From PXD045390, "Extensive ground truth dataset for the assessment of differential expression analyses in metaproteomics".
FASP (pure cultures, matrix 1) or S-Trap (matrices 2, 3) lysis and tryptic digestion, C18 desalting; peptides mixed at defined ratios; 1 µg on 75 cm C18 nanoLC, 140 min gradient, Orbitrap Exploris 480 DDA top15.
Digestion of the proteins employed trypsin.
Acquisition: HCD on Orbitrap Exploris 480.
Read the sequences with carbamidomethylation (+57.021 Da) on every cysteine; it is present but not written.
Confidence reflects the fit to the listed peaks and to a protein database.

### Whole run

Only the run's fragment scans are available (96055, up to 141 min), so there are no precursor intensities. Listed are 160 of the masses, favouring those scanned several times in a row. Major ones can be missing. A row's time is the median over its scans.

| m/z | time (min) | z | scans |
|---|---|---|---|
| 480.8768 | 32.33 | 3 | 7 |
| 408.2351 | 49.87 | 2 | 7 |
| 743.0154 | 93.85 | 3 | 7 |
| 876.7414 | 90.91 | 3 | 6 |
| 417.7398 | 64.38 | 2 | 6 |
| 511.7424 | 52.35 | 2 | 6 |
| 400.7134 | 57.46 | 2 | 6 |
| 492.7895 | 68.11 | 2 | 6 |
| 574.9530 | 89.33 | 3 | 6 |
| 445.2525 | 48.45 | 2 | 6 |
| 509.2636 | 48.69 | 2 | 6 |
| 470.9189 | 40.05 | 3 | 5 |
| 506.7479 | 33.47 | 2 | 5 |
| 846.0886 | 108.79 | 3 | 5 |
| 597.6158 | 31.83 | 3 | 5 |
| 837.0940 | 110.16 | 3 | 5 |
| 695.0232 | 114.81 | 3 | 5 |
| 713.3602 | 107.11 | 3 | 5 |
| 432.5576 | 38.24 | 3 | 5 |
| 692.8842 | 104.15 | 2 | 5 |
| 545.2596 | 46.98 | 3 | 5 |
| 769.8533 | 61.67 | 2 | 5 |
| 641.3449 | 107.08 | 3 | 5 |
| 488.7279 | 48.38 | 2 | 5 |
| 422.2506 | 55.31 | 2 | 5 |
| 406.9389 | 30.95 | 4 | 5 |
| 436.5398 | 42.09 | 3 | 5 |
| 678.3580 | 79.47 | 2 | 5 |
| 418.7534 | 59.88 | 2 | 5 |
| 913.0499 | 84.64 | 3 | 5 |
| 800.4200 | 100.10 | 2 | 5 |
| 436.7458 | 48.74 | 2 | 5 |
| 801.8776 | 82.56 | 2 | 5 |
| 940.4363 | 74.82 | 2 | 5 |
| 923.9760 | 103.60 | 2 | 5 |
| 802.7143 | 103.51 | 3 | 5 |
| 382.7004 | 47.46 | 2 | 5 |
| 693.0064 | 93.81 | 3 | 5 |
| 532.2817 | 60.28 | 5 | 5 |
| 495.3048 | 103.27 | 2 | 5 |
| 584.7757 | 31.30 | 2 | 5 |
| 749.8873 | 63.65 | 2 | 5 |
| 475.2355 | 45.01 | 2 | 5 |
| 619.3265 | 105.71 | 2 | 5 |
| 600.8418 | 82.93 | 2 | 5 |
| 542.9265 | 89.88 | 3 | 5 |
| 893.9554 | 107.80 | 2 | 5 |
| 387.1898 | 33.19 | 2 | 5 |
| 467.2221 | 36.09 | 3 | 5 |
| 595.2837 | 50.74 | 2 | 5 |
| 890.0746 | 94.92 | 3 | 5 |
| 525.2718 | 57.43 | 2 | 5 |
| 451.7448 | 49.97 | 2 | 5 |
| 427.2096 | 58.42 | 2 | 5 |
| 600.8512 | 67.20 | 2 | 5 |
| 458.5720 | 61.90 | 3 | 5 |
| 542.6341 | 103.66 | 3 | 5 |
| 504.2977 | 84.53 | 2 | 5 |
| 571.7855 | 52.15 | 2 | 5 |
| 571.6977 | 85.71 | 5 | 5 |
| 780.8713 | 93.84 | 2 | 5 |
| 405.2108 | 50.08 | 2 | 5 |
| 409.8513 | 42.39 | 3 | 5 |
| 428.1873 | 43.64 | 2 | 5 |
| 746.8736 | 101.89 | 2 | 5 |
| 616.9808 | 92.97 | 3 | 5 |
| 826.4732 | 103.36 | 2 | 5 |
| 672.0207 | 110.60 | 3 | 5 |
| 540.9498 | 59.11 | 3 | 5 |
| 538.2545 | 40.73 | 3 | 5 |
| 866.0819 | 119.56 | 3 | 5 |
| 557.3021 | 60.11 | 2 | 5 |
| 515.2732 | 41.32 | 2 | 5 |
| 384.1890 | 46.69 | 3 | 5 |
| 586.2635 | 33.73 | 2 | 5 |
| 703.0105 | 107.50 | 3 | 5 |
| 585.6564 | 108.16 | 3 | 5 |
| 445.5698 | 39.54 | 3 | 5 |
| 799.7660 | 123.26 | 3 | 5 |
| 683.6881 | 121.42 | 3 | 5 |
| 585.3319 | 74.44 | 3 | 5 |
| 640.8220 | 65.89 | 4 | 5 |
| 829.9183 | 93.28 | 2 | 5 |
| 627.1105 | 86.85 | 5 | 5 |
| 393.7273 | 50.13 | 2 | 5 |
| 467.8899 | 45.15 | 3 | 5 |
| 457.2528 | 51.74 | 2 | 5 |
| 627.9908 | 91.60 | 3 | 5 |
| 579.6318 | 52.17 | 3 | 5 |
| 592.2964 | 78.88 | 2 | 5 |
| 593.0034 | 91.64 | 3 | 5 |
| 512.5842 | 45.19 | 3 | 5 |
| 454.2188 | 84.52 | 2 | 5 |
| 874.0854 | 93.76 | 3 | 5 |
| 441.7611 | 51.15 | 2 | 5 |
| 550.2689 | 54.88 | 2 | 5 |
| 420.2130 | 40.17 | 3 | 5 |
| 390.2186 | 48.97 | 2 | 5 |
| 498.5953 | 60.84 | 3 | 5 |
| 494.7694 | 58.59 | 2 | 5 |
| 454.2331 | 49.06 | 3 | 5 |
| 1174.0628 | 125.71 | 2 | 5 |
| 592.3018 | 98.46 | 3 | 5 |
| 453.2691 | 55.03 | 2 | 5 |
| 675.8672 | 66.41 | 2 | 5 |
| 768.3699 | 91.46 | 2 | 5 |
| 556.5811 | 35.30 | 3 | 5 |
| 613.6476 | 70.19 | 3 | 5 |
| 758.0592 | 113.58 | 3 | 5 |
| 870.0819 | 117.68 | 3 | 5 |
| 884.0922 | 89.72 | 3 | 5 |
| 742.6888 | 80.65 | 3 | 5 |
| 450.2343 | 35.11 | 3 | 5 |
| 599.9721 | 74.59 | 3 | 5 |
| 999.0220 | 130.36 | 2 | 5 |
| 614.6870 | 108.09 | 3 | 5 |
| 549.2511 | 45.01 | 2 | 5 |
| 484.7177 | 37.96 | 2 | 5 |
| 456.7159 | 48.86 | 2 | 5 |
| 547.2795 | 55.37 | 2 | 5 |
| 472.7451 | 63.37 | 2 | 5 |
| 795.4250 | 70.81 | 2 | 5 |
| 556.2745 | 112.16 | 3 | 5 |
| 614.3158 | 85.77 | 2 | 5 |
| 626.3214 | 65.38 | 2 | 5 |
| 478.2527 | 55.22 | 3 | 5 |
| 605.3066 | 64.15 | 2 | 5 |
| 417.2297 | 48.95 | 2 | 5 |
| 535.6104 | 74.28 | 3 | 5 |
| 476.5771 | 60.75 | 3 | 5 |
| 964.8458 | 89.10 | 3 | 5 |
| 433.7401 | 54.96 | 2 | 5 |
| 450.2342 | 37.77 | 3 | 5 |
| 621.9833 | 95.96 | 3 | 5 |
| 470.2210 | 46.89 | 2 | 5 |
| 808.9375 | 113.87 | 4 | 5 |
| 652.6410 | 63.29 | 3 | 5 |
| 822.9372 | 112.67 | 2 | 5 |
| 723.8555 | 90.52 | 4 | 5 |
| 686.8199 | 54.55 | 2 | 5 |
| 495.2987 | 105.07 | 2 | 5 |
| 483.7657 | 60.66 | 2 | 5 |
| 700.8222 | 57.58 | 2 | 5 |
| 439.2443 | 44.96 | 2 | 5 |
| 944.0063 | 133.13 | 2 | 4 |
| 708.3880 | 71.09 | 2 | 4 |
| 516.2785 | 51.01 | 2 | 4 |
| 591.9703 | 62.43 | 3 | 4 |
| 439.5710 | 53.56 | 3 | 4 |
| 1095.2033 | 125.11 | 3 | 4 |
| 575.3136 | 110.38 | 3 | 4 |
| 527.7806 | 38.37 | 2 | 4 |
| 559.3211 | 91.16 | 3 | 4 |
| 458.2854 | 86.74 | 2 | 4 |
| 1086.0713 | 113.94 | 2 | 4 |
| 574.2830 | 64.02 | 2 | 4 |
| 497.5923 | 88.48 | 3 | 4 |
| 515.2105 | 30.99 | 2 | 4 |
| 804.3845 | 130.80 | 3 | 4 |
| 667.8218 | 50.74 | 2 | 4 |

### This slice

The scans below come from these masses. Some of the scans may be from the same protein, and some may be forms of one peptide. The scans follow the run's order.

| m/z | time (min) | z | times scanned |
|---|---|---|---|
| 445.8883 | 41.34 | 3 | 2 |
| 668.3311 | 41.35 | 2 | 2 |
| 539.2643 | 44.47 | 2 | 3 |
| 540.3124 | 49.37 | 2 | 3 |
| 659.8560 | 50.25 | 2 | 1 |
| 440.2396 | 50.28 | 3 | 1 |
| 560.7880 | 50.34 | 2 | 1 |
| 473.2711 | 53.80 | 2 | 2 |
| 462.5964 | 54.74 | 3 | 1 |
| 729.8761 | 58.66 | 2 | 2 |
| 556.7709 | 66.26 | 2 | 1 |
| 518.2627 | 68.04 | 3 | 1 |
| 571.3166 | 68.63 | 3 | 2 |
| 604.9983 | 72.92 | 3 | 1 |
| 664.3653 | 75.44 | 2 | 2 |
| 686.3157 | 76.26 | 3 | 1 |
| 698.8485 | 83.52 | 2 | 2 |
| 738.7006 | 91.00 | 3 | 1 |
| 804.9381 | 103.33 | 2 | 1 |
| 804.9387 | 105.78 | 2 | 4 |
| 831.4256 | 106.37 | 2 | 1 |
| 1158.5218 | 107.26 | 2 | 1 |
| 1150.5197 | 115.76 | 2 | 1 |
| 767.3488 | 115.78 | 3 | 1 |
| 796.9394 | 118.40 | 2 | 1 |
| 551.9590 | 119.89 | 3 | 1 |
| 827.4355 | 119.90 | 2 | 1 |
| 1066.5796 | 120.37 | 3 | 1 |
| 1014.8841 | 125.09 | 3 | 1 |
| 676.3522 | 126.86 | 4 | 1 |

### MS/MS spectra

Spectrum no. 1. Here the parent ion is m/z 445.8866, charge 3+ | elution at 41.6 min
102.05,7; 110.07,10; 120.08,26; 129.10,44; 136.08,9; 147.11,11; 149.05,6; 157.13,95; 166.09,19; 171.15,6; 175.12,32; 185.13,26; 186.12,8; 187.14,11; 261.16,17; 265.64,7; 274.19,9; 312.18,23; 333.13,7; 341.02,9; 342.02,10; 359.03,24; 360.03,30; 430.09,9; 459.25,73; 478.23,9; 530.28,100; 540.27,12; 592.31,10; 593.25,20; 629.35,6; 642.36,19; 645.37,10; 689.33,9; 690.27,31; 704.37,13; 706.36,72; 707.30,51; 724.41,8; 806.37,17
Leading candidate: KGEYDNVAFHR - 99%
Protein: Peptidyl-prolyl cis-trans isomerase (RL2404, Q1MGM5, Rhizobium johnstonii)
Peak identities: 530.28 [y4] | 459.25 [y3] | 707.30 [b6] | 175.12 [y1] | 690.27 [b6-NH3] | 120.08 [imm. F] | 312.18 [y2] | 593.25 [b5] | 806.37 [b7] | 110.07 [imm. H] | 136.08 [imm. Y] | 478.23 [b4] | 186.12 [b2] | 265.64 [y4++] | 102.05 [imm. E] | 629.35 [y5]

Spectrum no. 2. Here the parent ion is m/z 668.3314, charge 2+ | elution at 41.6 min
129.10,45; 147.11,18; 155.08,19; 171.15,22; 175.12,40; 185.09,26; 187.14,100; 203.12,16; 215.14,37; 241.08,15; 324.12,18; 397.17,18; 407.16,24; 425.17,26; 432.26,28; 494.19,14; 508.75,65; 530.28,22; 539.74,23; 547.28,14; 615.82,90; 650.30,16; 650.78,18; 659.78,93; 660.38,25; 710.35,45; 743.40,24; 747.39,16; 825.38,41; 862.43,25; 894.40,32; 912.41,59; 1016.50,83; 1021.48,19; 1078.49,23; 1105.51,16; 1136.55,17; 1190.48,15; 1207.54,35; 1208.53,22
Leading candidate: KGEYDNVAFHR - 90%
Protein: Peptidyl-prolyl cis-trans isomerase (RL2404, Q1MGM5, Rhizobium johnstonii)
Peak identities: 175.12 [y1] | 1207.54 [y10] | 743.40 [y6] | 530.28 [y4] | 1021.48 [y8]

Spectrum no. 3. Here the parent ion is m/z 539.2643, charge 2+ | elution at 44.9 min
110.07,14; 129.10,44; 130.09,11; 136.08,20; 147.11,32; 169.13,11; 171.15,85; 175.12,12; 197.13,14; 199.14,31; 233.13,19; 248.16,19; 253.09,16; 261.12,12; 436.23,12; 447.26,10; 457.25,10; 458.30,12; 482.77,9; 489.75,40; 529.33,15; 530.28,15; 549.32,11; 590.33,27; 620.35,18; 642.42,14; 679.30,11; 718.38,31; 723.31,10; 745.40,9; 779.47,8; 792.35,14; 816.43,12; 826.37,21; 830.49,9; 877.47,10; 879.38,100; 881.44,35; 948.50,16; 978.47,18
Leading candidate: VVSGMENVDK - 90%
Protein: Peptidyl-prolyl cis-trans isomerase (RL2404, Q1MGM5, Rhizobium johnstonii)
Peak identities: 879.38 [y8] | 171.15 [a2] | 129.10 [y1-H2O] | 147.11 [y1] | 199.14 [b2] | 792.35 [y7] | 130.09 [y1-NH3]
Likely interfering peptide: LANHIAPITK, 2+, precursor 539.32. Ions: 248.16 [y2] | 436.23 [b4] | 458.30 [y4] | 529.33 [y5] | 549.32 [b5] | 620.35 [b6] | 642.42 [y6] | 779.47 [y7] | 830.49 [b8]

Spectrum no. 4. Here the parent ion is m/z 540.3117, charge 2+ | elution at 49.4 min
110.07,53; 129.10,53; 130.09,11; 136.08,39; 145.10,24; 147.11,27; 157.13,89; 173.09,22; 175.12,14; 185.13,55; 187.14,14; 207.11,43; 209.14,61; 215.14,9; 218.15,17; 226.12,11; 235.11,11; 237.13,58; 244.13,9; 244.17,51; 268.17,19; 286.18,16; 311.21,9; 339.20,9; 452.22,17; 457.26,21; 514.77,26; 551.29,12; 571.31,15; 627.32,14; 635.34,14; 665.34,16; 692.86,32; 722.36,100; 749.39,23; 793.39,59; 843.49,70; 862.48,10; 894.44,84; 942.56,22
Leading candidate: HVAQIEALAK - 99%
Protein: Peptidyl-prolyl cis-trans isomerase (RL2404, Q1MGM5, Rhizobium johnstonii)
Peak identities: 843.49 [y8] | 209.14 [a2] | 237.13 [b2] | 110.07 [imm. H] | 129.10 [y1-H2O] | 147.11 [y1] | 749.39 [b7] | 942.56 [y9] | 218.15 [y2] | 130.09 [y1-NH3] | 862.48 [b8]

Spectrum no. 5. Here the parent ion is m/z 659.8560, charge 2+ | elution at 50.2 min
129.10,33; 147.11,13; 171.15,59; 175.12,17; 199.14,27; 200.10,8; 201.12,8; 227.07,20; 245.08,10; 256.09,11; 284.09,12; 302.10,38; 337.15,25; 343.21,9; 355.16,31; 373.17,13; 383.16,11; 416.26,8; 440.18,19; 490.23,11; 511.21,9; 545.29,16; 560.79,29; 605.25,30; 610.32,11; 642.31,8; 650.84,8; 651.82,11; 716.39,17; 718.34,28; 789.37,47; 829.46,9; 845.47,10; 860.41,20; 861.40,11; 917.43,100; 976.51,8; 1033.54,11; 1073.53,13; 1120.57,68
Compared with scan 3, this peptide measures about 241.18 Da heavier. Recurring here: scan 3's b2 and y1. Moved by the same mass: that scan's y7 to 1033.54 (y9 here), y8 to 1120.57 (y10 here).
Leading candidate: VVSGMENVDKIK - 99%
Protein: Peptidyl-prolyl cis-trans isomerase (RL2404, Q1MGM5, Rhizobium johnstonii)
Peak identities: 1120.57 [y10] | 171.15 [a2] | 129.10 [y1-H2O] | 560.79 [y10++] | 199.14 [b2] | 147.11 [y1] | 610.32 [y11++] | 1033.54 [y9] | 845.47 [y7] | 976.51 [y8]
Likely interfering peptide: EDGVGAAIDDNNK, 2+, precursor 659.30. Ions: 245.08 [b2] | 302.10 [b3] | 490.23 [y4] | 605.25 [y5] | 718.34 [y6] | 789.37 [y7] | 860.41 [y8] | 917.43 [y9] | 1073.53 [y11]

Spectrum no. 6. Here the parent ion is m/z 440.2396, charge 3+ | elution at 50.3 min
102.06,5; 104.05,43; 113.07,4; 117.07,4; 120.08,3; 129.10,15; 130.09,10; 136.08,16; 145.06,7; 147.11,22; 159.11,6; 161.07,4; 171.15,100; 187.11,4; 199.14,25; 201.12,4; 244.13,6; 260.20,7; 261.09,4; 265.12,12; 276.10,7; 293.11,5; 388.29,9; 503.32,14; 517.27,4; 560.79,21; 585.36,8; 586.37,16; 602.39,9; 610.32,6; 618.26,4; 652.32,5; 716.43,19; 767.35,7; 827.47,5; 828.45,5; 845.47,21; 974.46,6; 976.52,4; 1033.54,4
The same neutral mass as scan 5, at another charge and at about the same time. The peaks in common include scan 5's b2, y1, y7, y8, y9, y10++ and y11++.
Leading candidate: VVSGMENVDKIK - 99%
Protein: Peptidyl-prolyl cis-trans isomerase (RL2404, Q1MGM5, Rhizobium johnstonii)
Peak identities: 171.15 [a2] | 104.05 [imm. M] | 199.14 [b2] | 147.11 [y1] | 845.47 [y7] | 560.79 [y10++] | 716.43 [y6] | 129.10 [y1-H2O] | 503.32 [y4] | 130.09 [y1-NH3] | 388.29 [y3] | 602.39 [y5] | 585.36 [y5-NH3] | 260.20 [y2] | 145.06 [internal SG] | 276.10 [internal SGM] | 610.32 [y11++] | 159.11 [internal VS-CO] | 244.13 [internal DK] | 827.47 [y7-H2O] | 828.45 [y7-NH3] | 102.06 [imm. E] | 261.09 [internal ME] | 187.11 [internal VS] | 517.27 [y9++] | 1033.54 [y9] | 117.07 [internal SG-CO] | 976.52 [y8]

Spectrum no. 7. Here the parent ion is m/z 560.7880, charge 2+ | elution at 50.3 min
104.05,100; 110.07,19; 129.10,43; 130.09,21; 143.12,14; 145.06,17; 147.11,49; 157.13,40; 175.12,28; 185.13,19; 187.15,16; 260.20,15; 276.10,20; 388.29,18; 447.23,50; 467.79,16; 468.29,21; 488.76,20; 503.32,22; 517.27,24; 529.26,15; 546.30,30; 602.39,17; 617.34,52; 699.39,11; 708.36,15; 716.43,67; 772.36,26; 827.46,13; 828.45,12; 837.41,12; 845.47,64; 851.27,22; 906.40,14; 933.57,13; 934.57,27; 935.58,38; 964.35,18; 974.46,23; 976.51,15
Relative to scan 6, this peptide measures about 198.14 Da lighter. The peaks in common include scan 6's y2, y3, y4, y5, y6, y7, y8 and y9++.
Leading candidate: SGMENVDKIK - 99%
Protein: Peptidyl-prolyl cis-trans isomerase (RL2404, Q1MGM5, Rhizobium johnstonii)
Peak identities: 104.05 [imm. M] | 716.43 [y6] | 845.47 [y7] | 147.11 [y1] | 129.10 [y1-H2O] | 517.27 [y9++] | 974.46 [b9] | 503.32 [y4] | 130.09 [y1-NH3] | 488.76 [y8++] | 276.10 [b3] | 388.29 [y3] | 602.39 [y5] | 145.06 [b2] | 976.51 [y8] | 260.20 [y2] | 827.46 [y7-H2O] | 828.45 [y7-NH3]

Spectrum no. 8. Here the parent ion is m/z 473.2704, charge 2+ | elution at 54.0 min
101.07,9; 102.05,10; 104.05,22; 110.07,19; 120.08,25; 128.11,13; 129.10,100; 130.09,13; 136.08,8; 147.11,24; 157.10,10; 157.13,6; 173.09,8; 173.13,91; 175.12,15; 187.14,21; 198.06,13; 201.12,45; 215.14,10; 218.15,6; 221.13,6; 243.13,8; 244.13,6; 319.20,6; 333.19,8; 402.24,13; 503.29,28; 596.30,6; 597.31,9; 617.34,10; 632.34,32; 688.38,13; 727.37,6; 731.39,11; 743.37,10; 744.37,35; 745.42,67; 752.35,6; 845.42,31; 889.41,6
Leading candidate: TVLEREAK - 90%
Peak identities: 129.10 [y1-H2O] | 173.13 [a2] | 745.42 [y6] | 201.12 [b2] | 632.34 [y5] | 503.29 [y4] | 147.11 [y1] | 130.09 [y1-NH3] | 102.05 [imm. E] | 218.15 [y2]

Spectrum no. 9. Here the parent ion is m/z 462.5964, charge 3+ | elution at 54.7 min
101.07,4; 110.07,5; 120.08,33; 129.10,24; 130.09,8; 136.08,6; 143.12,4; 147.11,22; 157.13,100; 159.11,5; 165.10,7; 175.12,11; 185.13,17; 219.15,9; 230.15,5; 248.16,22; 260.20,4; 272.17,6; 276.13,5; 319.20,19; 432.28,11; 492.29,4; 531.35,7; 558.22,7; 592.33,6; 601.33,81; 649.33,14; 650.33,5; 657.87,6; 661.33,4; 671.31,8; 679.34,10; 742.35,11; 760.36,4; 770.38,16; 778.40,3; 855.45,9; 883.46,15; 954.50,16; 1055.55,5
Leading candidate: AIGNRDDIVIATK - 99%
Protein: General stress protein (RL1516, Q1MJ49, Rhizobium johnstonii)
Peak identities: 157.13 [a2] | 601.33 [y11++] | 129.10 [y1-H2O] | 248.16 [y2] | 147.11 [y1] | 319.20 [y3] | 185.13 [b2] | 954.50 [b9] | 432.28 [y4] | 742.35 [b7] | 130.09 [y1-NH3] | 531.35 [y5] | 657.87 [y12++] | 592.33 [y11-H2O++] | 230.15 [y2-H2O]

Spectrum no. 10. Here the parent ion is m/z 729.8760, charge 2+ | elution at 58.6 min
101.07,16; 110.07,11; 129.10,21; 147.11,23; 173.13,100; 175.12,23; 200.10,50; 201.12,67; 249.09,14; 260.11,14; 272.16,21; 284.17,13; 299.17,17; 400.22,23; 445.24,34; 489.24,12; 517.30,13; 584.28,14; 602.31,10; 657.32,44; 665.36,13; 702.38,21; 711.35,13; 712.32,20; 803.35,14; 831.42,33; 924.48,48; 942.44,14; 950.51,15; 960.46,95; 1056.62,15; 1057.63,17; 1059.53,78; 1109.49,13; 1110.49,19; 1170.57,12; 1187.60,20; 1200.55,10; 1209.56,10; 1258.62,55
Leading candidate: TVAQVEENAGALEK - 99%
Protein: General stress protein (RL1516, Q1MJ49, Rhizobium johnstonii)
Peak identities: 173.13 [a2] | 960.46 [y9] | 1059.53 [y10] | 201.12 [b2] | 1258.62 [y12] | 200.10 [internal AQ] | 831.42 [y8] | 147.11 [y1] | 400.22 [b4] | 702.38 [y7] | 272.16 [b3] | 129.10 [y1-H2O] | 1187.60 [y11] | 299.17 [internal VAQ] | 101.07 [imm. Q] | 942.44 [b9] | 517.30 [y5] | 1170.57 [y11-NH3]
Likely interfering peptide: VCM[Oxidation]EPGIPDPNSK, 2+, precursor 730.33. Ions: 260.11 [b2] | 445.24 [y4] | 657.32 [y6] | 924.48 [y9] | 1200.55 [y11]

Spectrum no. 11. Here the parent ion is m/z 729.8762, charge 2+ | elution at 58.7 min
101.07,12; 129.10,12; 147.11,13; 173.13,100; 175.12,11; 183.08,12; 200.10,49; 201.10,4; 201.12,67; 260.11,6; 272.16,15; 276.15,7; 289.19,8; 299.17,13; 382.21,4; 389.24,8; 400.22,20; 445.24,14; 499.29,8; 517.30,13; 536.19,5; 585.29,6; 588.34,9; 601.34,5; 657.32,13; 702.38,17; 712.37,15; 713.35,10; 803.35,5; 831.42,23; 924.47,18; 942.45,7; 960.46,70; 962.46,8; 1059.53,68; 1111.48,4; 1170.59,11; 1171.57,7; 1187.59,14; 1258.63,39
Same precursor as scan 10 and at about the same time. Shared peaks include scan 10's y1, y5, y7, y8, y9, y10, y11 and y12.
Leading candidate: TVAQVEENAGALEK - 99%
Protein: General stress protein (RL1516, Q1MJ49, Rhizobium johnstonii)
Peak identities: 173.13 [a2] | 960.46 [y9] | 1059.53 [y10] | 201.12 [b2] | 200.10 [internal AQ] | 1258.63 [y12] | 831.42 [y8] | 400.22 [b4] | 702.38 [y7] | 272.16 [b3] | 1187.59 [y11] | 517.30 [y5] | 299.17 [internal VAQ] | 147.11 [y1] | 129.10 [y1-H2O] | 101.07 [imm. Q] | 588.34 [y6] | 389.24 [y3] | 499.29 [b5] | 276.15 [y2] | 942.45 [b9] | 585.29 [y11-H2O++] | 382.21 [b4-H2O]
Likely interfering peptide: VCM[Oxidation]EPGIPDPNSK, 2+, precursor 730.33. Ions: 260.11 [b2] | 445.24 [y4] | 536.19 [b4] | 657.32 [y6] | 924.47 [y9]

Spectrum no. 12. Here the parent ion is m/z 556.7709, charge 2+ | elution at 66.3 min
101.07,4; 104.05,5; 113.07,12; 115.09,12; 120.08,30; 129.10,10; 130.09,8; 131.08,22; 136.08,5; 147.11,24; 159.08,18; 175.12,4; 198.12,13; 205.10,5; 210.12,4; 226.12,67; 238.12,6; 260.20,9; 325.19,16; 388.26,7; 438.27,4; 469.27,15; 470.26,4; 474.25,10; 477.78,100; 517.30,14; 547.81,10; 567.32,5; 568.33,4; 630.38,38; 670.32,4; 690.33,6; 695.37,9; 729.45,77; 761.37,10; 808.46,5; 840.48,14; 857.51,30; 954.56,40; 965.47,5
Leading candidate: FGFATDPETK - 90%
Protein: General stress protein (RL1516, Q1MJ49, Rhizobium johnstonii)
Peak identities: 120.08 [imm. F] | 147.11 [y1] | 129.10 [y1-H2O] | 474.25 [y4] | 761.37 [y7] | 130.09 [y1-NH3] | 690.33 [y6] | 965.47 [y9] | 205.10 [b2]
Likely interfering peptide: GTPQVLEQIK, 2+, precursor 556.82. Ions: 159.08 [b2] | 260.20 [y2] | 388.26 [y3] | 517.30 [y4] | 630.38 [y5] | 729.45 [y6] | 857.51 [y7] | 954.56 [y8]

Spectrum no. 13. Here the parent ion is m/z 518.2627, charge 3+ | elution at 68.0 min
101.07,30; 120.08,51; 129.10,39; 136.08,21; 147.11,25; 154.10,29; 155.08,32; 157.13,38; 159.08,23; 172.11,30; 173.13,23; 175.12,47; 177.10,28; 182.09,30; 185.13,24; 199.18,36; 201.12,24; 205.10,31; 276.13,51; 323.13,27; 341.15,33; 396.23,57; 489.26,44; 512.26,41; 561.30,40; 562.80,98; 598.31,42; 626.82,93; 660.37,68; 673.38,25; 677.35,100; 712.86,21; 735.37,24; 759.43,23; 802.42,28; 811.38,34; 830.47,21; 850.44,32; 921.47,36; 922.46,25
Leading candidate: QATGAFADEAFIRR - 90%
Protein: General stress protein (RL1516, Q1MJ49, Rhizobium johnstonii)
Peak identities: 677.35 [y12++] | 562.80 [y9++] | 626.82 [y11++] | 396.23 [y6++] | 276.13 [internal GAF] | 120.08 [imm. F] | 175.12 [y1] | 489.26 [y8++] | 598.31 [y10++] | 512.26 [prec-H2O+++] | 341.15 [b4-NH3] | 101.07 [a1] | 172.11 [a2] | 182.09 [b2-H2O] | 159.08 [internal TG] | 712.86 [y13++]

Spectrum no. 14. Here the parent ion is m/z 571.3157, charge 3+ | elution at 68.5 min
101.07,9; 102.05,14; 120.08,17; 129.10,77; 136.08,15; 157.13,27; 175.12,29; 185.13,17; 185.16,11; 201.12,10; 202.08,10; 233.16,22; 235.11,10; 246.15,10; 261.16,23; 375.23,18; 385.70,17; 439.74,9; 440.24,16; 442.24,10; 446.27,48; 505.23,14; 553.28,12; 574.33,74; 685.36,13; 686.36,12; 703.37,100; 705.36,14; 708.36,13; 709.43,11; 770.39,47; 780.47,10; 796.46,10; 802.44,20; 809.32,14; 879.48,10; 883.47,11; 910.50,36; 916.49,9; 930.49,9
Leading candidate: unidentified

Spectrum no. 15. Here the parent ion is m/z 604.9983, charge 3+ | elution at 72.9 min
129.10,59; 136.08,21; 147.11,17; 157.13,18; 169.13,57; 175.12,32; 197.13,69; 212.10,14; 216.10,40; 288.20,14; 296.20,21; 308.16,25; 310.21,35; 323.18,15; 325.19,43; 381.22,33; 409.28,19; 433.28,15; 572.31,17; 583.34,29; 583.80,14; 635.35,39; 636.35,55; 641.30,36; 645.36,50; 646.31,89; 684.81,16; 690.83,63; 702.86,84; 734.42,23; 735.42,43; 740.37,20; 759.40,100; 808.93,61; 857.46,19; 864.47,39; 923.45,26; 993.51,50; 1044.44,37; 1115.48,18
Leading candidate: VPVLIGTGAEDTRESIR - 99%
Protein: 4-hydroxy-tetrahydrodipicolinate synthase (dapA2, Q1MAR8, Rhizobium johnstonii)
Peak identities: 759.40 [y14++] | 646.31 [y12++] | 702.86 [y13++] | 197.13 [b2] | 808.93 [y15++] | 169.13 [a2] | 216.10 [internal GTG] | 310.21 [internal PVL] | 381.22 [y6++] | 175.12 [y1] | 296.20 [b3] | 409.28 [b4] | 857.46 [y16++] | 288.20 [y2]

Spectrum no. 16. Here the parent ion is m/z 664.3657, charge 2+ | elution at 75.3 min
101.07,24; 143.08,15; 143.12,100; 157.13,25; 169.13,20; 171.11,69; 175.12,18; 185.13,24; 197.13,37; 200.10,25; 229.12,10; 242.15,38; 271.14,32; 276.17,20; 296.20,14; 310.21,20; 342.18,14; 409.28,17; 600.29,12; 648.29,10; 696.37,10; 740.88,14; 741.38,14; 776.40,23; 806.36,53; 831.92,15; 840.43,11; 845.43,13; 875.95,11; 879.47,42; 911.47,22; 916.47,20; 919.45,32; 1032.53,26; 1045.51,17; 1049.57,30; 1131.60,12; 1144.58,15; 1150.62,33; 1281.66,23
Relative to scan 15, this peptide measures about 485.26 Da lighter. Recurring here: scan 15's b2, b3, b4 and y1.
Leading candidate: VPVLIGTGAEDTR - 99%
Protein: 4-hydroxy-tetrahydrodipicolinate synthase (dapA2, Q1MAR8, Rhizobium johnstonii)
Peak identities: 806.36 [y8] | 197.13 [b2] | 919.45 [y9] | 1032.53 [y10] | 310.21 [internal PVL] | 169.13 [a2] | 276.17 [y2] | 175.12 [y1] | 409.28 [b4] | 296.20 [b3] | 1131.60 [y11] | 648.29 [y6]
Likely interfering peptide: AVAAQAAQMTGIGQDIYKR, 3+, precursor 664.68. Ions: 171.11 [b2] | 242.15 [b3] | 879.47 [y7] | 1049.57 [y9] | 1150.62 [y10] | 1281.66 [y11]

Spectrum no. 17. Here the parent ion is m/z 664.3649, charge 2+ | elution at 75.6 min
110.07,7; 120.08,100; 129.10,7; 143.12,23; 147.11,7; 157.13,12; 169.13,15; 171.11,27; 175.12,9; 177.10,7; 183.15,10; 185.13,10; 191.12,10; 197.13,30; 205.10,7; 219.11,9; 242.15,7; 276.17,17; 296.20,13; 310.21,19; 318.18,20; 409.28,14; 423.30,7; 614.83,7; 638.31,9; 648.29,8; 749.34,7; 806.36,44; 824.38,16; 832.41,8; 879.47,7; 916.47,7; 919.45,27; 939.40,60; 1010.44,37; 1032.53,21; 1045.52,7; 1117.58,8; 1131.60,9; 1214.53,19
The same precursor as scan 16 and at about the same time. The peaks in common include scan 16's b4, y1, y2, y6, y8, y9, y10 and y11.
Leading candidate: VPVLIGTGAEDTR - 99%
Protein: 4-hydroxy-tetrahydrodipicolinate synthase (dapA2, Q1MAR8, Rhizobium johnstonii)
Peak identities: 806.36 [y8] | 197.13 [b2] | 919.45 [y9] | 1032.53 [y10] | 310.21 [internal PVL] | 276.17 [y2] | 169.13 [a2] | 409.28 [b4] | 296.20 [b3] | 1131.60 [y11] | 175.12 [y1] | 648.29 [y6] | 614.83 [y12++] | 423.30 [internal PVLI] | 749.34 [y7]

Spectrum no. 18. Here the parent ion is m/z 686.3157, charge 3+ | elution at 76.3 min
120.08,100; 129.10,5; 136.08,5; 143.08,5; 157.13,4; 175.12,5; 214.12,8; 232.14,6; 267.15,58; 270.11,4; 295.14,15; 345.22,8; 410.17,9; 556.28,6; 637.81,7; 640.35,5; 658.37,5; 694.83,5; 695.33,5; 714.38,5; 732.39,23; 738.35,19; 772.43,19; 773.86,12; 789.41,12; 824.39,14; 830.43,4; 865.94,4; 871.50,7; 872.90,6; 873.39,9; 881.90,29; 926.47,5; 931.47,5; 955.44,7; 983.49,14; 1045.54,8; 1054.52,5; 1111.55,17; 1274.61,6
Leading candidate: FFDTASNYGAGHSEEVLGR - 99%
Protein: General stress protein (RL1516, Q1MJ49, Rhizobium johnstonii)
Peak identities: 120.08 [imm. F] | 267.15 [a2] | 881.90 [y17++] | 738.35 [y14++] | 1111.55 [y11] | 295.14 [b2] | 824.39 [y16++] | 983.49 [y9] | 773.86 [y15++] | 789.41 [y7] | 873.39 [y17-NH3++] | 410.17 [b3] | 345.22 [y3] | 955.44 [y18++] | 637.81 [y12++] | 872.90 [y17-H2O++] | 1274.61 [y12] | 556.28 [y11++] | 232.14 [y2] | 175.12 [y1] | 926.47 [y8] | 695.33 [y13++ isotope] | 694.83 [y13++] | 136.08 [imm. Y] | 1054.52 [y10]

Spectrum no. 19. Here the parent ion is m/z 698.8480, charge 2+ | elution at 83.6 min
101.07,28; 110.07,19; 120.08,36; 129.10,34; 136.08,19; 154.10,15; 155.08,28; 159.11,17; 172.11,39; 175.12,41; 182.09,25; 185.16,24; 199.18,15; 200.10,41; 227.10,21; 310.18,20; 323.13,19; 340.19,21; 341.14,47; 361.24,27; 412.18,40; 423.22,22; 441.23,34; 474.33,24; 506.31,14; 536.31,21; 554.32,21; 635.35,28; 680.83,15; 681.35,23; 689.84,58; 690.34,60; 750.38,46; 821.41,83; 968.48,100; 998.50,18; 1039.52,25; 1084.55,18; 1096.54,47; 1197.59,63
Leading candidate: QATGAFADEAFIR - 99%
Protein: General stress protein (RL1516, Q1MJ49, Rhizobium johnstonii)
Peak identities: 968.48 [y8] | 821.41 [y7] | 1197.59 [y11] | 690.34 [prec-H2O++ isotope] | 689.84 [prec-H2O++] | 1096.54 [y10] | 341.14 [b4-NH3] | 750.38 [y6] | 175.12 [y1] | 200.10 [b2] | 412.18 [b5-NH3] | 172.11 [a2] | 120.08 [imm. F] | 101.07 [a1] | 635.35 [y5] | 182.09 [b2-H2O] | 1039.52 [y9] | 506.31 [y4]

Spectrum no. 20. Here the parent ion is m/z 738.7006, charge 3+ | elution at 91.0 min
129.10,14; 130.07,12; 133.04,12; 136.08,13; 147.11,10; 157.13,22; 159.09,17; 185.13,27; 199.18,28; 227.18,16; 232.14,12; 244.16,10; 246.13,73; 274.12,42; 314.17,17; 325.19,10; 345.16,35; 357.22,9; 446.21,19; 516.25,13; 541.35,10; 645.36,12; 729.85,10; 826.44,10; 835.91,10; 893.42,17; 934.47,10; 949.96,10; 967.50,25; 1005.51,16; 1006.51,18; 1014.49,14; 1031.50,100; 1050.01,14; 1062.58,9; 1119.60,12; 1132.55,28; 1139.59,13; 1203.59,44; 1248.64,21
Leading candidate: IAEIDGCDYIKESTLEVTR isolated at M+2 - 90%
Protein: 4-hydroxy-tetrahydrodipicolinate synthase (dapA2, Q1MAR8, Rhizobium johnstonii)
Peak identities: 185.13 [b2] | 157.13 [a2] | 893.42 [y15++] | 314.17 [b3] | 1050.01 [y18++] | 1014.49 [y17++] | 136.08 [imm. Y] | 133.04 [imm. C(cam)] | 835.91 [y14++] | 949.96 [y16++] | 1062.58 [y9] | 357.22 [y3-H2O]

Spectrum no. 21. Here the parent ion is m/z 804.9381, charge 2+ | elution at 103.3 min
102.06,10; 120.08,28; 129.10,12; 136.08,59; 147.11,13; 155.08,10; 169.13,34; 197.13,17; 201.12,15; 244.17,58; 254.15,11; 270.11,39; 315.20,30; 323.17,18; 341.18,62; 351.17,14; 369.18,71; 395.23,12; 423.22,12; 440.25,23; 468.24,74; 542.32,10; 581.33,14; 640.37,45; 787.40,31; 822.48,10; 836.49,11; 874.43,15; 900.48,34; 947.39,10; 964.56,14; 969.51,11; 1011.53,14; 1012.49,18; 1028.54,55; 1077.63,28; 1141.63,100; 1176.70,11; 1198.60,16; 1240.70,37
Leading candidate: DGPVVIQLM[Oxidation]PEVAPK - 99%
Protein: Peptidyl-prolyl cis-trans isomerase (RL2404, Q1MGM5, Rhizobium johnstonii)
Peak identities: 1141.63 [y10] | 468.24 [b5] | 369.18 [b4] | 341.18 [a4] | 244.17 [y2] | 1028.54 [y9] | 640.37 [y6] | 270.11 [b3] | 1240.70 [y11] | 169.13 [internal PV-CO] | 900.48 [y8] | 787.40 [y7] | 315.20 [y3] | 1077.63 [y10-CH4SO] | 440.25 [a5] | 197.13 [internal PV] | 581.33 [b6] | 351.17 [b4-H2O] | 147.11 [y1] | 129.10 [y1-H2O] | 969.51 [b9] | 836.49 [y8-CH4SO] | 1176.70 [y11-CH4SO] | 254.15 [internal GPV] | 822.48 [b8] | 155.08 [internal GP] | 102.06 [imm. E]

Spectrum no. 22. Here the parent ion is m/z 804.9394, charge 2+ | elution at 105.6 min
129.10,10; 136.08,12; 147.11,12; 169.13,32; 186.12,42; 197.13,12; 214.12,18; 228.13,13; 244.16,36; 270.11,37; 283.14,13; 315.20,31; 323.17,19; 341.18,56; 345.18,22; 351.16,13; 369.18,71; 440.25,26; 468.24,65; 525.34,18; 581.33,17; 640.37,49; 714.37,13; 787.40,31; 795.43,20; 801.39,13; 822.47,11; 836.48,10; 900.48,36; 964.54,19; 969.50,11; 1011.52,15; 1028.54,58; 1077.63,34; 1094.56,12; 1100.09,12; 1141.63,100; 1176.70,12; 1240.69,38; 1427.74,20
Same precursor as scan 21, but 2 min later. Recurring here: that scan's y2, y3, y6, y7, y8, y9, y10 and y11.
Leading candidate: DGPVVIQLM[Oxidation]PEVAPK - 99%
Protein: Peptidyl-prolyl cis-trans isomerase (RL2404, Q1MGM5, Rhizobium johnstonii)
Peak identities: 1141.63 [y10] | 369.18 [b4] | 468.24 [b5] | 1028.54 [y9] | 341.18 [a4] | 640.37 [y6] | 1240.69 [y11] | 270.11 [b3] | 244.16 [y2] | 900.48 [y8] | 1077.63 [y10-CH4SO] | 169.13 [internal PV-CO] | 787.40 [y7] | 315.20 [y3] | 440.25 [a5] | 964.54 [y9-CH4SO] | 581.33 [b6] | 1011.52 [y9-NH3] | 351.16 [b4-H2O] | 1176.70 [y11-CH4SO] | 147.11 [y1] | 197.13 [internal PV] | 822.47 [b8] | 969.50 [b9] | 836.48 [y8-CH4SO] | 129.10 [y1-H2O]

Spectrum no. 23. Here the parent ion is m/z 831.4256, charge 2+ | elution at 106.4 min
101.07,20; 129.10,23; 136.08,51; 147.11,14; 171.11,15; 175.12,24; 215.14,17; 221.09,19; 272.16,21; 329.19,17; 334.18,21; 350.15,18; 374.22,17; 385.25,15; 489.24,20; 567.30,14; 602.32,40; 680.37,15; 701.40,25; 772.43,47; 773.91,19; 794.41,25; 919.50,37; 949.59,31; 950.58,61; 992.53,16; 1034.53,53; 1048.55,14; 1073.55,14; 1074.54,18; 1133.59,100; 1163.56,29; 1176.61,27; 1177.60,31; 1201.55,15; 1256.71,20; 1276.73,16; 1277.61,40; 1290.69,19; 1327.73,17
Leading candidate: LGLTNEDFAVLDQAR - 99%
Protein: Plasmid stability protein StbC (stbC, Q1M528, Rhizobium johnstonii)
Peak identities: 1034.53 [y9] | 772.43 [y7] | 602.32 [y5] | 1277.61 [y11] | 919.50 [y8] | 1163.56 [y10] | 701.40 [y6] | 175.12 [y1] | 272.16 [internal GLT] | 489.24 [y4] | 101.07 [imm. Q] | 374.22 [y3] | 385.25 [b4] | 171.11 [b2]

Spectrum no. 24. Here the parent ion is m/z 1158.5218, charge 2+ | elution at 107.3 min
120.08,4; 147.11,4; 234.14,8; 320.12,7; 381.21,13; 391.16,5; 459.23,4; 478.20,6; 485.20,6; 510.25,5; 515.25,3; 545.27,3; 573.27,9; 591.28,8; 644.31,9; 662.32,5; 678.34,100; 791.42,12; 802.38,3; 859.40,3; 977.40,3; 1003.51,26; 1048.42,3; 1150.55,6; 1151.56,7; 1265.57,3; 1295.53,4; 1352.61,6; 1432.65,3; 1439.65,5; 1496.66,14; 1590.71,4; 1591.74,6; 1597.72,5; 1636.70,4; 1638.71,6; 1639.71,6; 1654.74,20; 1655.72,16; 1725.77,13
Leading candidate: GFDASLAGTGSSDM[Oxidation]PDIPAEFSK - 99%
Protein: Peptidyl-prolyl cis-trans isomerase (RL2404, Q1MGM5, Rhizobium johnstonii)
Peak identities: 678.34 [y6] | 1003.51 [y9] | 1654.74 [y16] | 1496.66 [y14] | 1725.77 [y17] | 381.21 [y3] | 791.42 [y7] | 573.27 [b6-H2O] | 644.31 [b7-H2O] | 234.14 [y2] | 591.28 [b6] | 1151.56 [y10 isotope] | 320.12 [b3] | 1639.71 [b17 isotope] | 1150.55 [y10] | 1352.61 [y12] | 478.20 [b5] | 1638.71 [b17] | 391.16 [b4] | 662.32 [b7] | 1597.72 [y15] | 510.25 [y4] | 1439.65 [y13] | 1295.53 [b14-H2O] | 1636.70 [y16-H2O] | 120.08 [imm. F] | 147.11 [y1] | 1265.57 [y11] | 1432.65 [y14-CH4SO] | 802.38 [b9-H2O] | 859.40 [b10-H2O]

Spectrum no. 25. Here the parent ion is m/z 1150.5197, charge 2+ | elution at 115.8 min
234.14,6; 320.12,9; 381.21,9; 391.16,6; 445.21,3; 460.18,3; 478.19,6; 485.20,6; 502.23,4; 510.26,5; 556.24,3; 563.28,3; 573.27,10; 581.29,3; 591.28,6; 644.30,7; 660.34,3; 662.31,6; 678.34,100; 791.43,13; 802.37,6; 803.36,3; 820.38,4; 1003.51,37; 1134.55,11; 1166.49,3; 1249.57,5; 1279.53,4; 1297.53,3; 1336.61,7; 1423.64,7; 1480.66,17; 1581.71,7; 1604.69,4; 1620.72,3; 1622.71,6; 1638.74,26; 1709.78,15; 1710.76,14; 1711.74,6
Compared with scan 24, this peptide measures about 16.00 Da lighter. Recurring here: scan 24's b6, b7, y2, y3, y4, y6, y7 and y9. Shifted by that mass: that scan's b17 to 1622.71, y10 to 1134.55, y11 to 1249.57, y12 to 1336.61, y13 to 1423.64.
Leading candidate: GFDASLAGTGSSDMPDIPAEFSK - 99%
Protein: Peptidyl-prolyl cis-trans isomerase (RL2404, Q1MGM5, Rhizobium johnstonii)
Peak identities: 678.34 [y6] | 1003.51 [y9] | 1638.74 [y16] | 1480.66 [y14] | 791.43 [y7] | 1134.55 [y10] | 573.27 [b6-H2O] | 381.21 [y3] | 320.12 [b3] | 1581.71 [y15] | 1423.64 [y13] | 644.30 [b7-H2O] | 1336.61 [y12] | 802.37 [b9-H2O] | 478.19 [b5] | 662.31 [b7] | 391.16 [b4] | 234.14 [y2] | 591.28 [b6] | 1622.71 [b17] | 1249.57 [y11] | 510.26 [y4] | 1279.53 [b14-H2O] | 820.38 [b9] | 1604.69 [b17-H2O] | 1620.72 [y16-H2O] | 460.18 [b5-H2O] | 563.28 [y5-H2O] | 660.34 [y6-H2O] | 1297.53 [b14] | 445.21 [internal PAEF] | 581.29 [y5] | 1166.49 [b13]

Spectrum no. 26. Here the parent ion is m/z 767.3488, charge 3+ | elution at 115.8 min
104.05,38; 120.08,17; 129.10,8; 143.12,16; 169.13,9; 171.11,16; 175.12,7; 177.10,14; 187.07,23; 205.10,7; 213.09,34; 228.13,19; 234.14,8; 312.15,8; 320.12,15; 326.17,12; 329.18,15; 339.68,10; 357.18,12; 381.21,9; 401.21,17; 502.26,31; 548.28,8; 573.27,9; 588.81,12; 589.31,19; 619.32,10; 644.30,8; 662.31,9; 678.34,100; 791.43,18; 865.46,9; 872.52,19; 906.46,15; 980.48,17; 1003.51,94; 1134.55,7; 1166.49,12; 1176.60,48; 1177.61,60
Same neutral mass as scan 25, in a different charge state and at about the same time. Shared peaks include that scan's b7, b13, y2, y3, y6, y7, y9 and y10.
Leading candidate: GFDASLAGTGSSDMPDIPAEFSK - 90%
Protein: Peptidyl-prolyl cis-trans isomerase (RL2404, Q1MGM5, Rhizobium johnstonii)
Peak identities: 678.34 [y6] | 1003.51 [y9] | 104.05 [imm. M] | 213.09 [internal PD] | 502.26 [y9++] | 187.07 [internal DA] | 791.43 [y7] | 120.08 [imm. F] | 320.12 [b3] | 906.46 [y8] | 329.18 [internal SLAG] | 177.10 [a2] | 1166.49 [b13] | 326.17 [internal PDI] | 339.68 [y6++] | 381.21 [y3] | 662.31 [b7] | 573.27 [b6-H2O] | 644.30 [b7-H2O] | 234.14 [y2] | 129.10 [y1-H2O] | 1134.55 [y10] | 205.10 [b2]
Likely interfering peptide: GLGEPVDVFAFPER, 2+, precursor 766.89. Ions: 171.11 [b2] | 175.12 [y1] | 228.13 [b3] | 357.18 [b4] | 401.21 [y3] | 548.28 [y4] | 619.32 [y5] | 865.46 [y7] | 980.48 [y8] | 1176.60 [y10]

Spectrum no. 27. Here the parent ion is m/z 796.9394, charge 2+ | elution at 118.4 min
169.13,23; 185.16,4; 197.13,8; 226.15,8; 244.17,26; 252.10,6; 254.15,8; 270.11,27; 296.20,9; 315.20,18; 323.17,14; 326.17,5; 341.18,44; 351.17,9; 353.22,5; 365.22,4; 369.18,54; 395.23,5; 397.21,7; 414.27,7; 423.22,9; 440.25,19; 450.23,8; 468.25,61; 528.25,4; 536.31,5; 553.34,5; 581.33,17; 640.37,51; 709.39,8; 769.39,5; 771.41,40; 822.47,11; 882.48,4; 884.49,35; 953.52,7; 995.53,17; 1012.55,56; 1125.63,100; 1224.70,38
Relative to scan 21, this peptide measures about 16.00 Da lighter. The peaks in common include scan 21's b3, b4, b5, b6, b8, y2, y3 and y6. Moved by the same mass: scan 21's b9 to 953.52, y7 to 771.41, y8 to 884.49, y9 to 1012.55, y10 to 1125.63.
Leading candidate: DGPVVIQLMPEVAPK - 99%
Protein: Peptidyl-prolyl cis-trans isomerase (RL2404, Q1MGM5, Rhizobium johnstonii)
Peak identities: 1125.63 [y10] | 468.25 [b5] | 1012.55 [y9] | 369.18 [b4] | 640.37 [y6] | 341.18 [a4] | 771.41 [y7] | 1224.70 [y11] | 884.49 [y8] | 270.11 [b3] | 244.17 [y2] | 169.13 [internal PV-CO] | 440.25 [a5] | 315.20 [y3] | 581.33 [b6] | 995.53 [y9-NH3] | 822.47 [b8] | 351.17 [b4-H2O] | 296.20 [internal PVV] | 450.23 [b5-H2O] | 226.15 [y2-H2O] | 254.15 [internal GPV] | 197.13 [internal PV] | 709.39 [b7] | 953.52 [b9] | 397.21 [internal PEVA] | 414.27 [y4] | 252.10 [b3-H2O] | 553.34 [a6] | 353.22 [internal GPVV] | 326.17 [internal PEV]

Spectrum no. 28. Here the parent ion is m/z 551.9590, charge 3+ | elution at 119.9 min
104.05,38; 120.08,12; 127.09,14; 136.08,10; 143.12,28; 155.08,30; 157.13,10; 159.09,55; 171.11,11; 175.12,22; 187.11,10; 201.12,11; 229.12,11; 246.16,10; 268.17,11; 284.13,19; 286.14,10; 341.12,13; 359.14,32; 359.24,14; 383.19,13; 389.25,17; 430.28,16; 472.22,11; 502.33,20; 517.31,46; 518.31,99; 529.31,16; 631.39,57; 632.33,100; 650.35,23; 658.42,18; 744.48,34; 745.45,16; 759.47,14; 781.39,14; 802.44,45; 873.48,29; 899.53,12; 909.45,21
Leading candidate: GPLPADVMAGIDSALAR - 99%
Protein: General stress protein (RL1516, Q1MJ49, Rhizobium johnstonii)
Peak identities: 632.33 [y6] | 517.31 [y5] | 802.44 [y8] | 104.05 [imm. M] | 155.08 [b2] | 873.48 [y9] | 143.12 [internal GI-CO] | 650.35 [b7] | 175.12 [y1] | 909.45 [b10] | 284.13 [internal PAD] | 430.28 [y4] | 781.39 [b8] | 359.24 [y3] | 127.09 [a2] | 383.19 [internal PADV] | 229.12 [internal ID] | 171.11 [internal GI] | 268.17 [b3] | 201.12 [internal ID-CO] | 286.14 [internal ADV] | 246.16 [y2]
Likely interfering peptide: GDWLLPVFR, 2+, precursor 551.81. Ions: 359.14 [b3] | 472.22 [b4] | 518.31 [y4] | 631.39 [y5] | 744.48 [y6]

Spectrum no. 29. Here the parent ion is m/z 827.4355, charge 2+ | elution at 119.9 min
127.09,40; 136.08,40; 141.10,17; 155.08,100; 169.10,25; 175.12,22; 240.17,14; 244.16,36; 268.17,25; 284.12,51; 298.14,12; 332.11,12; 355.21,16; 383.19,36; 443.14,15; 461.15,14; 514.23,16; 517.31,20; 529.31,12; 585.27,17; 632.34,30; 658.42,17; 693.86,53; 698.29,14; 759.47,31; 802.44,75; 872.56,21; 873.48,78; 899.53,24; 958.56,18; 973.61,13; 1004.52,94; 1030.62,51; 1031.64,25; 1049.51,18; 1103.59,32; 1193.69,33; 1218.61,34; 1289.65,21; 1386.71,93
The same neutral mass as scan 28, at another charge and at about the same time. Recurring here: that scan's b2, b3, y1, y5, y6, y8 and y9.
Leading candidate: GPLPADVMAGIDSALAR - 99%
Protein: General stress protein (RL1516, Q1MJ49, Rhizobium johnstonii)
Peak identities: 155.08 [b2] | 1004.52 [y10] | 1386.71 [y14] | 873.48 [y9] | 802.44 [y8] | 693.86 [y14++] | 284.12 [internal PAD] | 127.09 [a2] | 383.19 [internal PADV] | 1218.61 [y12] | 1103.59 [y11] | 632.34 [y6] | 268.17 [b3] | 169.10 [internal PA] | 175.12 [y1] | 1289.65 [y13] | 517.31 [y5] | 585.27 [internal PADVMA] | 141.10 [internal PA-CO] | 514.23 [internal PADVM] | 240.17 [a3]

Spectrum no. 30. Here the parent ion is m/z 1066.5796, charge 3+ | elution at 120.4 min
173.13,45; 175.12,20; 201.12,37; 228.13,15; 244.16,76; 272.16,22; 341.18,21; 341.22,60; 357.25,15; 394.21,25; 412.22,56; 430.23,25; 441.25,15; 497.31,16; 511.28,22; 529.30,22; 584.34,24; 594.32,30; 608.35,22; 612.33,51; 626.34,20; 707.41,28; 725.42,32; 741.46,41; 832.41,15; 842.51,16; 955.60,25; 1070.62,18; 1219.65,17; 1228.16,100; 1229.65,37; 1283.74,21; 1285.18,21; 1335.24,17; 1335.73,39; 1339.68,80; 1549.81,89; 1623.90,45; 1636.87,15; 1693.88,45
Leading candidate: SIASAVTIPIMVYNNPATANVDLTPELVKR - 90%
Protein: 4-hydroxy-tetrahydrodipicolinate synthase (dapA2, Q1MAR8, Rhizobium johnstonii)
Peak identities: 1228.16 [y22++] | 244.16 [a3] | 412.22 [b5-H2O] | 612.33 [b7-H2O] | 173.13 [a2] | 1623.90 [y15] | 741.46 [y6] | 1335.73 [y24++ isotope] | 201.12 [b2] | 725.42 [b8-H2O] | 955.60 [y8] | 430.23 [b5] | 272.16 [b3] | 529.30 [b6] | 511.28 [b6-H2O] | 1283.74 [y11] | 341.18 [b4-H2O] | 175.12 [y1] | 1070.62 [y9] | 1219.65 [y22-NH3++] | 1335.24 [y24++] | 842.51 [y7] | 441.25 [internal PIMV]
Likely interfering peptide: IVQVGSPLPDGGVQGWWIPK, 2+, precursor 1067.08. Ions: 357.25 [y3] | 497.31 [b5] | 584.34 [b6] | 1339.68 [y12] | 1549.81 [y14] | 1693.88 [y16]

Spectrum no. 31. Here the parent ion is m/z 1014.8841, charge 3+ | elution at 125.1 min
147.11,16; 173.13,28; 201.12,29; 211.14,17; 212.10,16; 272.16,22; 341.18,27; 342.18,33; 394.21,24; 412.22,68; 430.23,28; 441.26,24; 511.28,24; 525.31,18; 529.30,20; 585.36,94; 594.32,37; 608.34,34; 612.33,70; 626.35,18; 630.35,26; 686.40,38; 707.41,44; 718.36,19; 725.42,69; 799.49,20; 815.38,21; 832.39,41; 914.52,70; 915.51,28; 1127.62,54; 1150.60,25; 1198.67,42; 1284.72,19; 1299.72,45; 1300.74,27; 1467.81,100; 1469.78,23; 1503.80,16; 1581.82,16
Leading candidate: SIASAVTIPIMVYNNPATANVDLTPELVK isolated at M+1 - 75%; or SIASAVTIPIMVYN[Deamidated]NPATANVDLTPELVK - 10%; or SIASAVTIPIMVYNN[Deamidated]PATANVDLTPELVK - 10%
The 1 Da shift has two readings: isotope or deamidation.
Protein: 4-hydroxy-tetrahydrodipicolinate synthase (dapA2, Q1MAR8, Rhizobium johnstonii)
Peak identities for the leading candidate: 1467.81 [y14] | 585.36 [y5] | 612.33 [b7-H2O] | 914.52 [y8] | 725.42 [b8-H2O] | 412.22 [b5-H2O] | 1127.62 [y10] | 1299.72 [y12] | 1198.67 [y11] | 686.40 [y6] | 342.18 [internal PIM] | 201.12 [b2] | 430.23 [b5] | 173.13 [a2] | 341.18 [b4-H2O] | 630.35 [b7] | 511.28 [b6-H2O] | 272.16 [b3] | 529.30 [b6] | 799.49 [y7] | 718.36 [internal PIMVYN] | 211.14 [internal IP] | 147.11 [y1] | 212.10 [internal NP]

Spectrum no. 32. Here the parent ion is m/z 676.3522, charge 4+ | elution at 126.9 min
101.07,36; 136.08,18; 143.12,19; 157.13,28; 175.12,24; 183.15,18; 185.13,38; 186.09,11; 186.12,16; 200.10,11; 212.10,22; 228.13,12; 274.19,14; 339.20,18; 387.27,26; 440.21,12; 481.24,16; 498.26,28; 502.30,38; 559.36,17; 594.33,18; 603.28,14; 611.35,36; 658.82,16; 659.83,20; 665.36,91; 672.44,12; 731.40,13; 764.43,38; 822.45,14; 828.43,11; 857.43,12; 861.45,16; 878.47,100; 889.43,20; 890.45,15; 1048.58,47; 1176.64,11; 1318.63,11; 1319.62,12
Leading candidate: none found

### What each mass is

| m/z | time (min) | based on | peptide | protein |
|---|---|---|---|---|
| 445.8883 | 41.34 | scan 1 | KGEYDNVAFHR | Peptidyl-prolyl cis-trans isomerase (Q1MGM5) |
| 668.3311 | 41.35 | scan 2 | KGEYDNVAFHR | Peptidyl-prolyl cis-trans isomerase (Q1MGM5) |
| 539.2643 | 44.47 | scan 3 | VVSGMENVDK | Peptidyl-prolyl cis-trans isomerase (Q1MGM5) |
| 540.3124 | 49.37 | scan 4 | HVAQIEALAK | Peptidyl-prolyl cis-trans isomerase (Q1MGM5) |
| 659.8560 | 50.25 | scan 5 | VVSGMENVDKIK | Peptidyl-prolyl cis-trans isomerase (Q1MGM5) |
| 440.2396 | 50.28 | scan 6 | VVSGMENVDKIK | Peptidyl-prolyl cis-trans isomerase (Q1MGM5) |
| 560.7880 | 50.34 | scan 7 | SGMENVDKIK | Peptidyl-prolyl cis-trans isomerase (Q1MGM5) |
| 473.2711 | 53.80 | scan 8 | TVLEREAK | - |
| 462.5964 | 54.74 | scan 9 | AIGNRDDIVIATK | General stress protein (Q1MJ49) |
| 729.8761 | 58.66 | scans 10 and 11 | TVAQVEENAGALEK | General stress protein (Q1MJ49) |
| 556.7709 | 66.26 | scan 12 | FGFATDPETK | General stress protein (Q1MJ49) |
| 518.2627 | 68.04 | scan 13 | QATGAFADEAFIRR | General stress protein (Q1MJ49) |
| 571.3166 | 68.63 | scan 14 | no label | - |
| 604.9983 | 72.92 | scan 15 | VPVLIGTGAEDTRESIR | dapA2 |
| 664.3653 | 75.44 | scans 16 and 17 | VPVLIGTGAEDTR | dapA2 |
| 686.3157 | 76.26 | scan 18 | FFDTASNYGAGHSEEVLGR | General stress protein (Q1MJ49) |
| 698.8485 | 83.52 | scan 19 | QATGAFADEAFIR | General stress protein (Q1MJ49) |
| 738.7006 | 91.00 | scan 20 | IAEIDGCDYIKESTLEVTR isolated at M+2 | dapA2 |
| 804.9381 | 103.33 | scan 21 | DGPVVIQLM[Oxidation]PEVAPK | Peptidyl-prolyl cis-trans isomerase (Q1MGM5) |
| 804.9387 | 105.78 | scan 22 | DGPVVIQLM[Oxidation]PEVAPK | Peptidyl-prolyl cis-trans isomerase (Q1MGM5) |
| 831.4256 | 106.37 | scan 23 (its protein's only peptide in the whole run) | LGLTNEDFAVLDQAR | stbC (rests on one peptide) |
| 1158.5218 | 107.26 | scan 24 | GFDASLAGTGSSDM[Oxidation]PDIPAEFSK | Peptidyl-prolyl cis-trans isomerase (Q1MGM5) |
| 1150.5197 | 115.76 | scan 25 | GFDASLAGTGSSDMPDIPAEFSK | Peptidyl-prolyl cis-trans isomerase (Q1MGM5) |
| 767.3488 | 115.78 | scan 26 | GFDASLAGTGSSDMPDIPAEFSK | Peptidyl-prolyl cis-trans isomerase (Q1MGM5) |
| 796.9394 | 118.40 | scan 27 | DGPVVIQLMPEVAPK | Peptidyl-prolyl cis-trans isomerase (Q1MGM5) |
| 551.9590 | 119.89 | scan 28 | GPLPADVMAGIDSALAR | General stress protein (Q1MJ49) |
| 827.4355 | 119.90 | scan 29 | GPLPADVMAGIDSALAR | General stress protein (Q1MJ49) |
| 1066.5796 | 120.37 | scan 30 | SIASAVTIPIMVYNNPATANVDLTPELVKR | dapA2 |
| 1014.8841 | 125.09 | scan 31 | SIASAVTIPIMVYNNPATANVDLTPELVK isolated at M+1 (uncertain) | dapA2 |
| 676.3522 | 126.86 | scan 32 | no label | - |

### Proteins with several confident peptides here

- Scans 1, 2, 3, 4, 5, 6, 7, 21, 22, 24, 25, 26 and 27: 7 peptides of Peptidyl-prolyl cis-trans isomerase (RL2404, Q1MGM5, Rhizobium johnstonii). These scans cover residues 36-71, 91-113 and 156-167 of its 190 residues.
- Scans 9, 10, 11, 12, 13, 18, 19, 28 and 29: 7 peptides of General stress protein (RL1516, Q1MJ49, Rhizobium johnstonii). These scans cover residues 64-119 and 300-330 of its 331 residues.
- Scans 15, 16, 17, 20, 30 and 31: 5 peptides of 4-hydroxy-tetrahydrodipicolinate synthase (dapA2, Q1MAR8, Rhizobium johnstonii). These scans cover residues 74-90 and 124-172 of its 296 residues.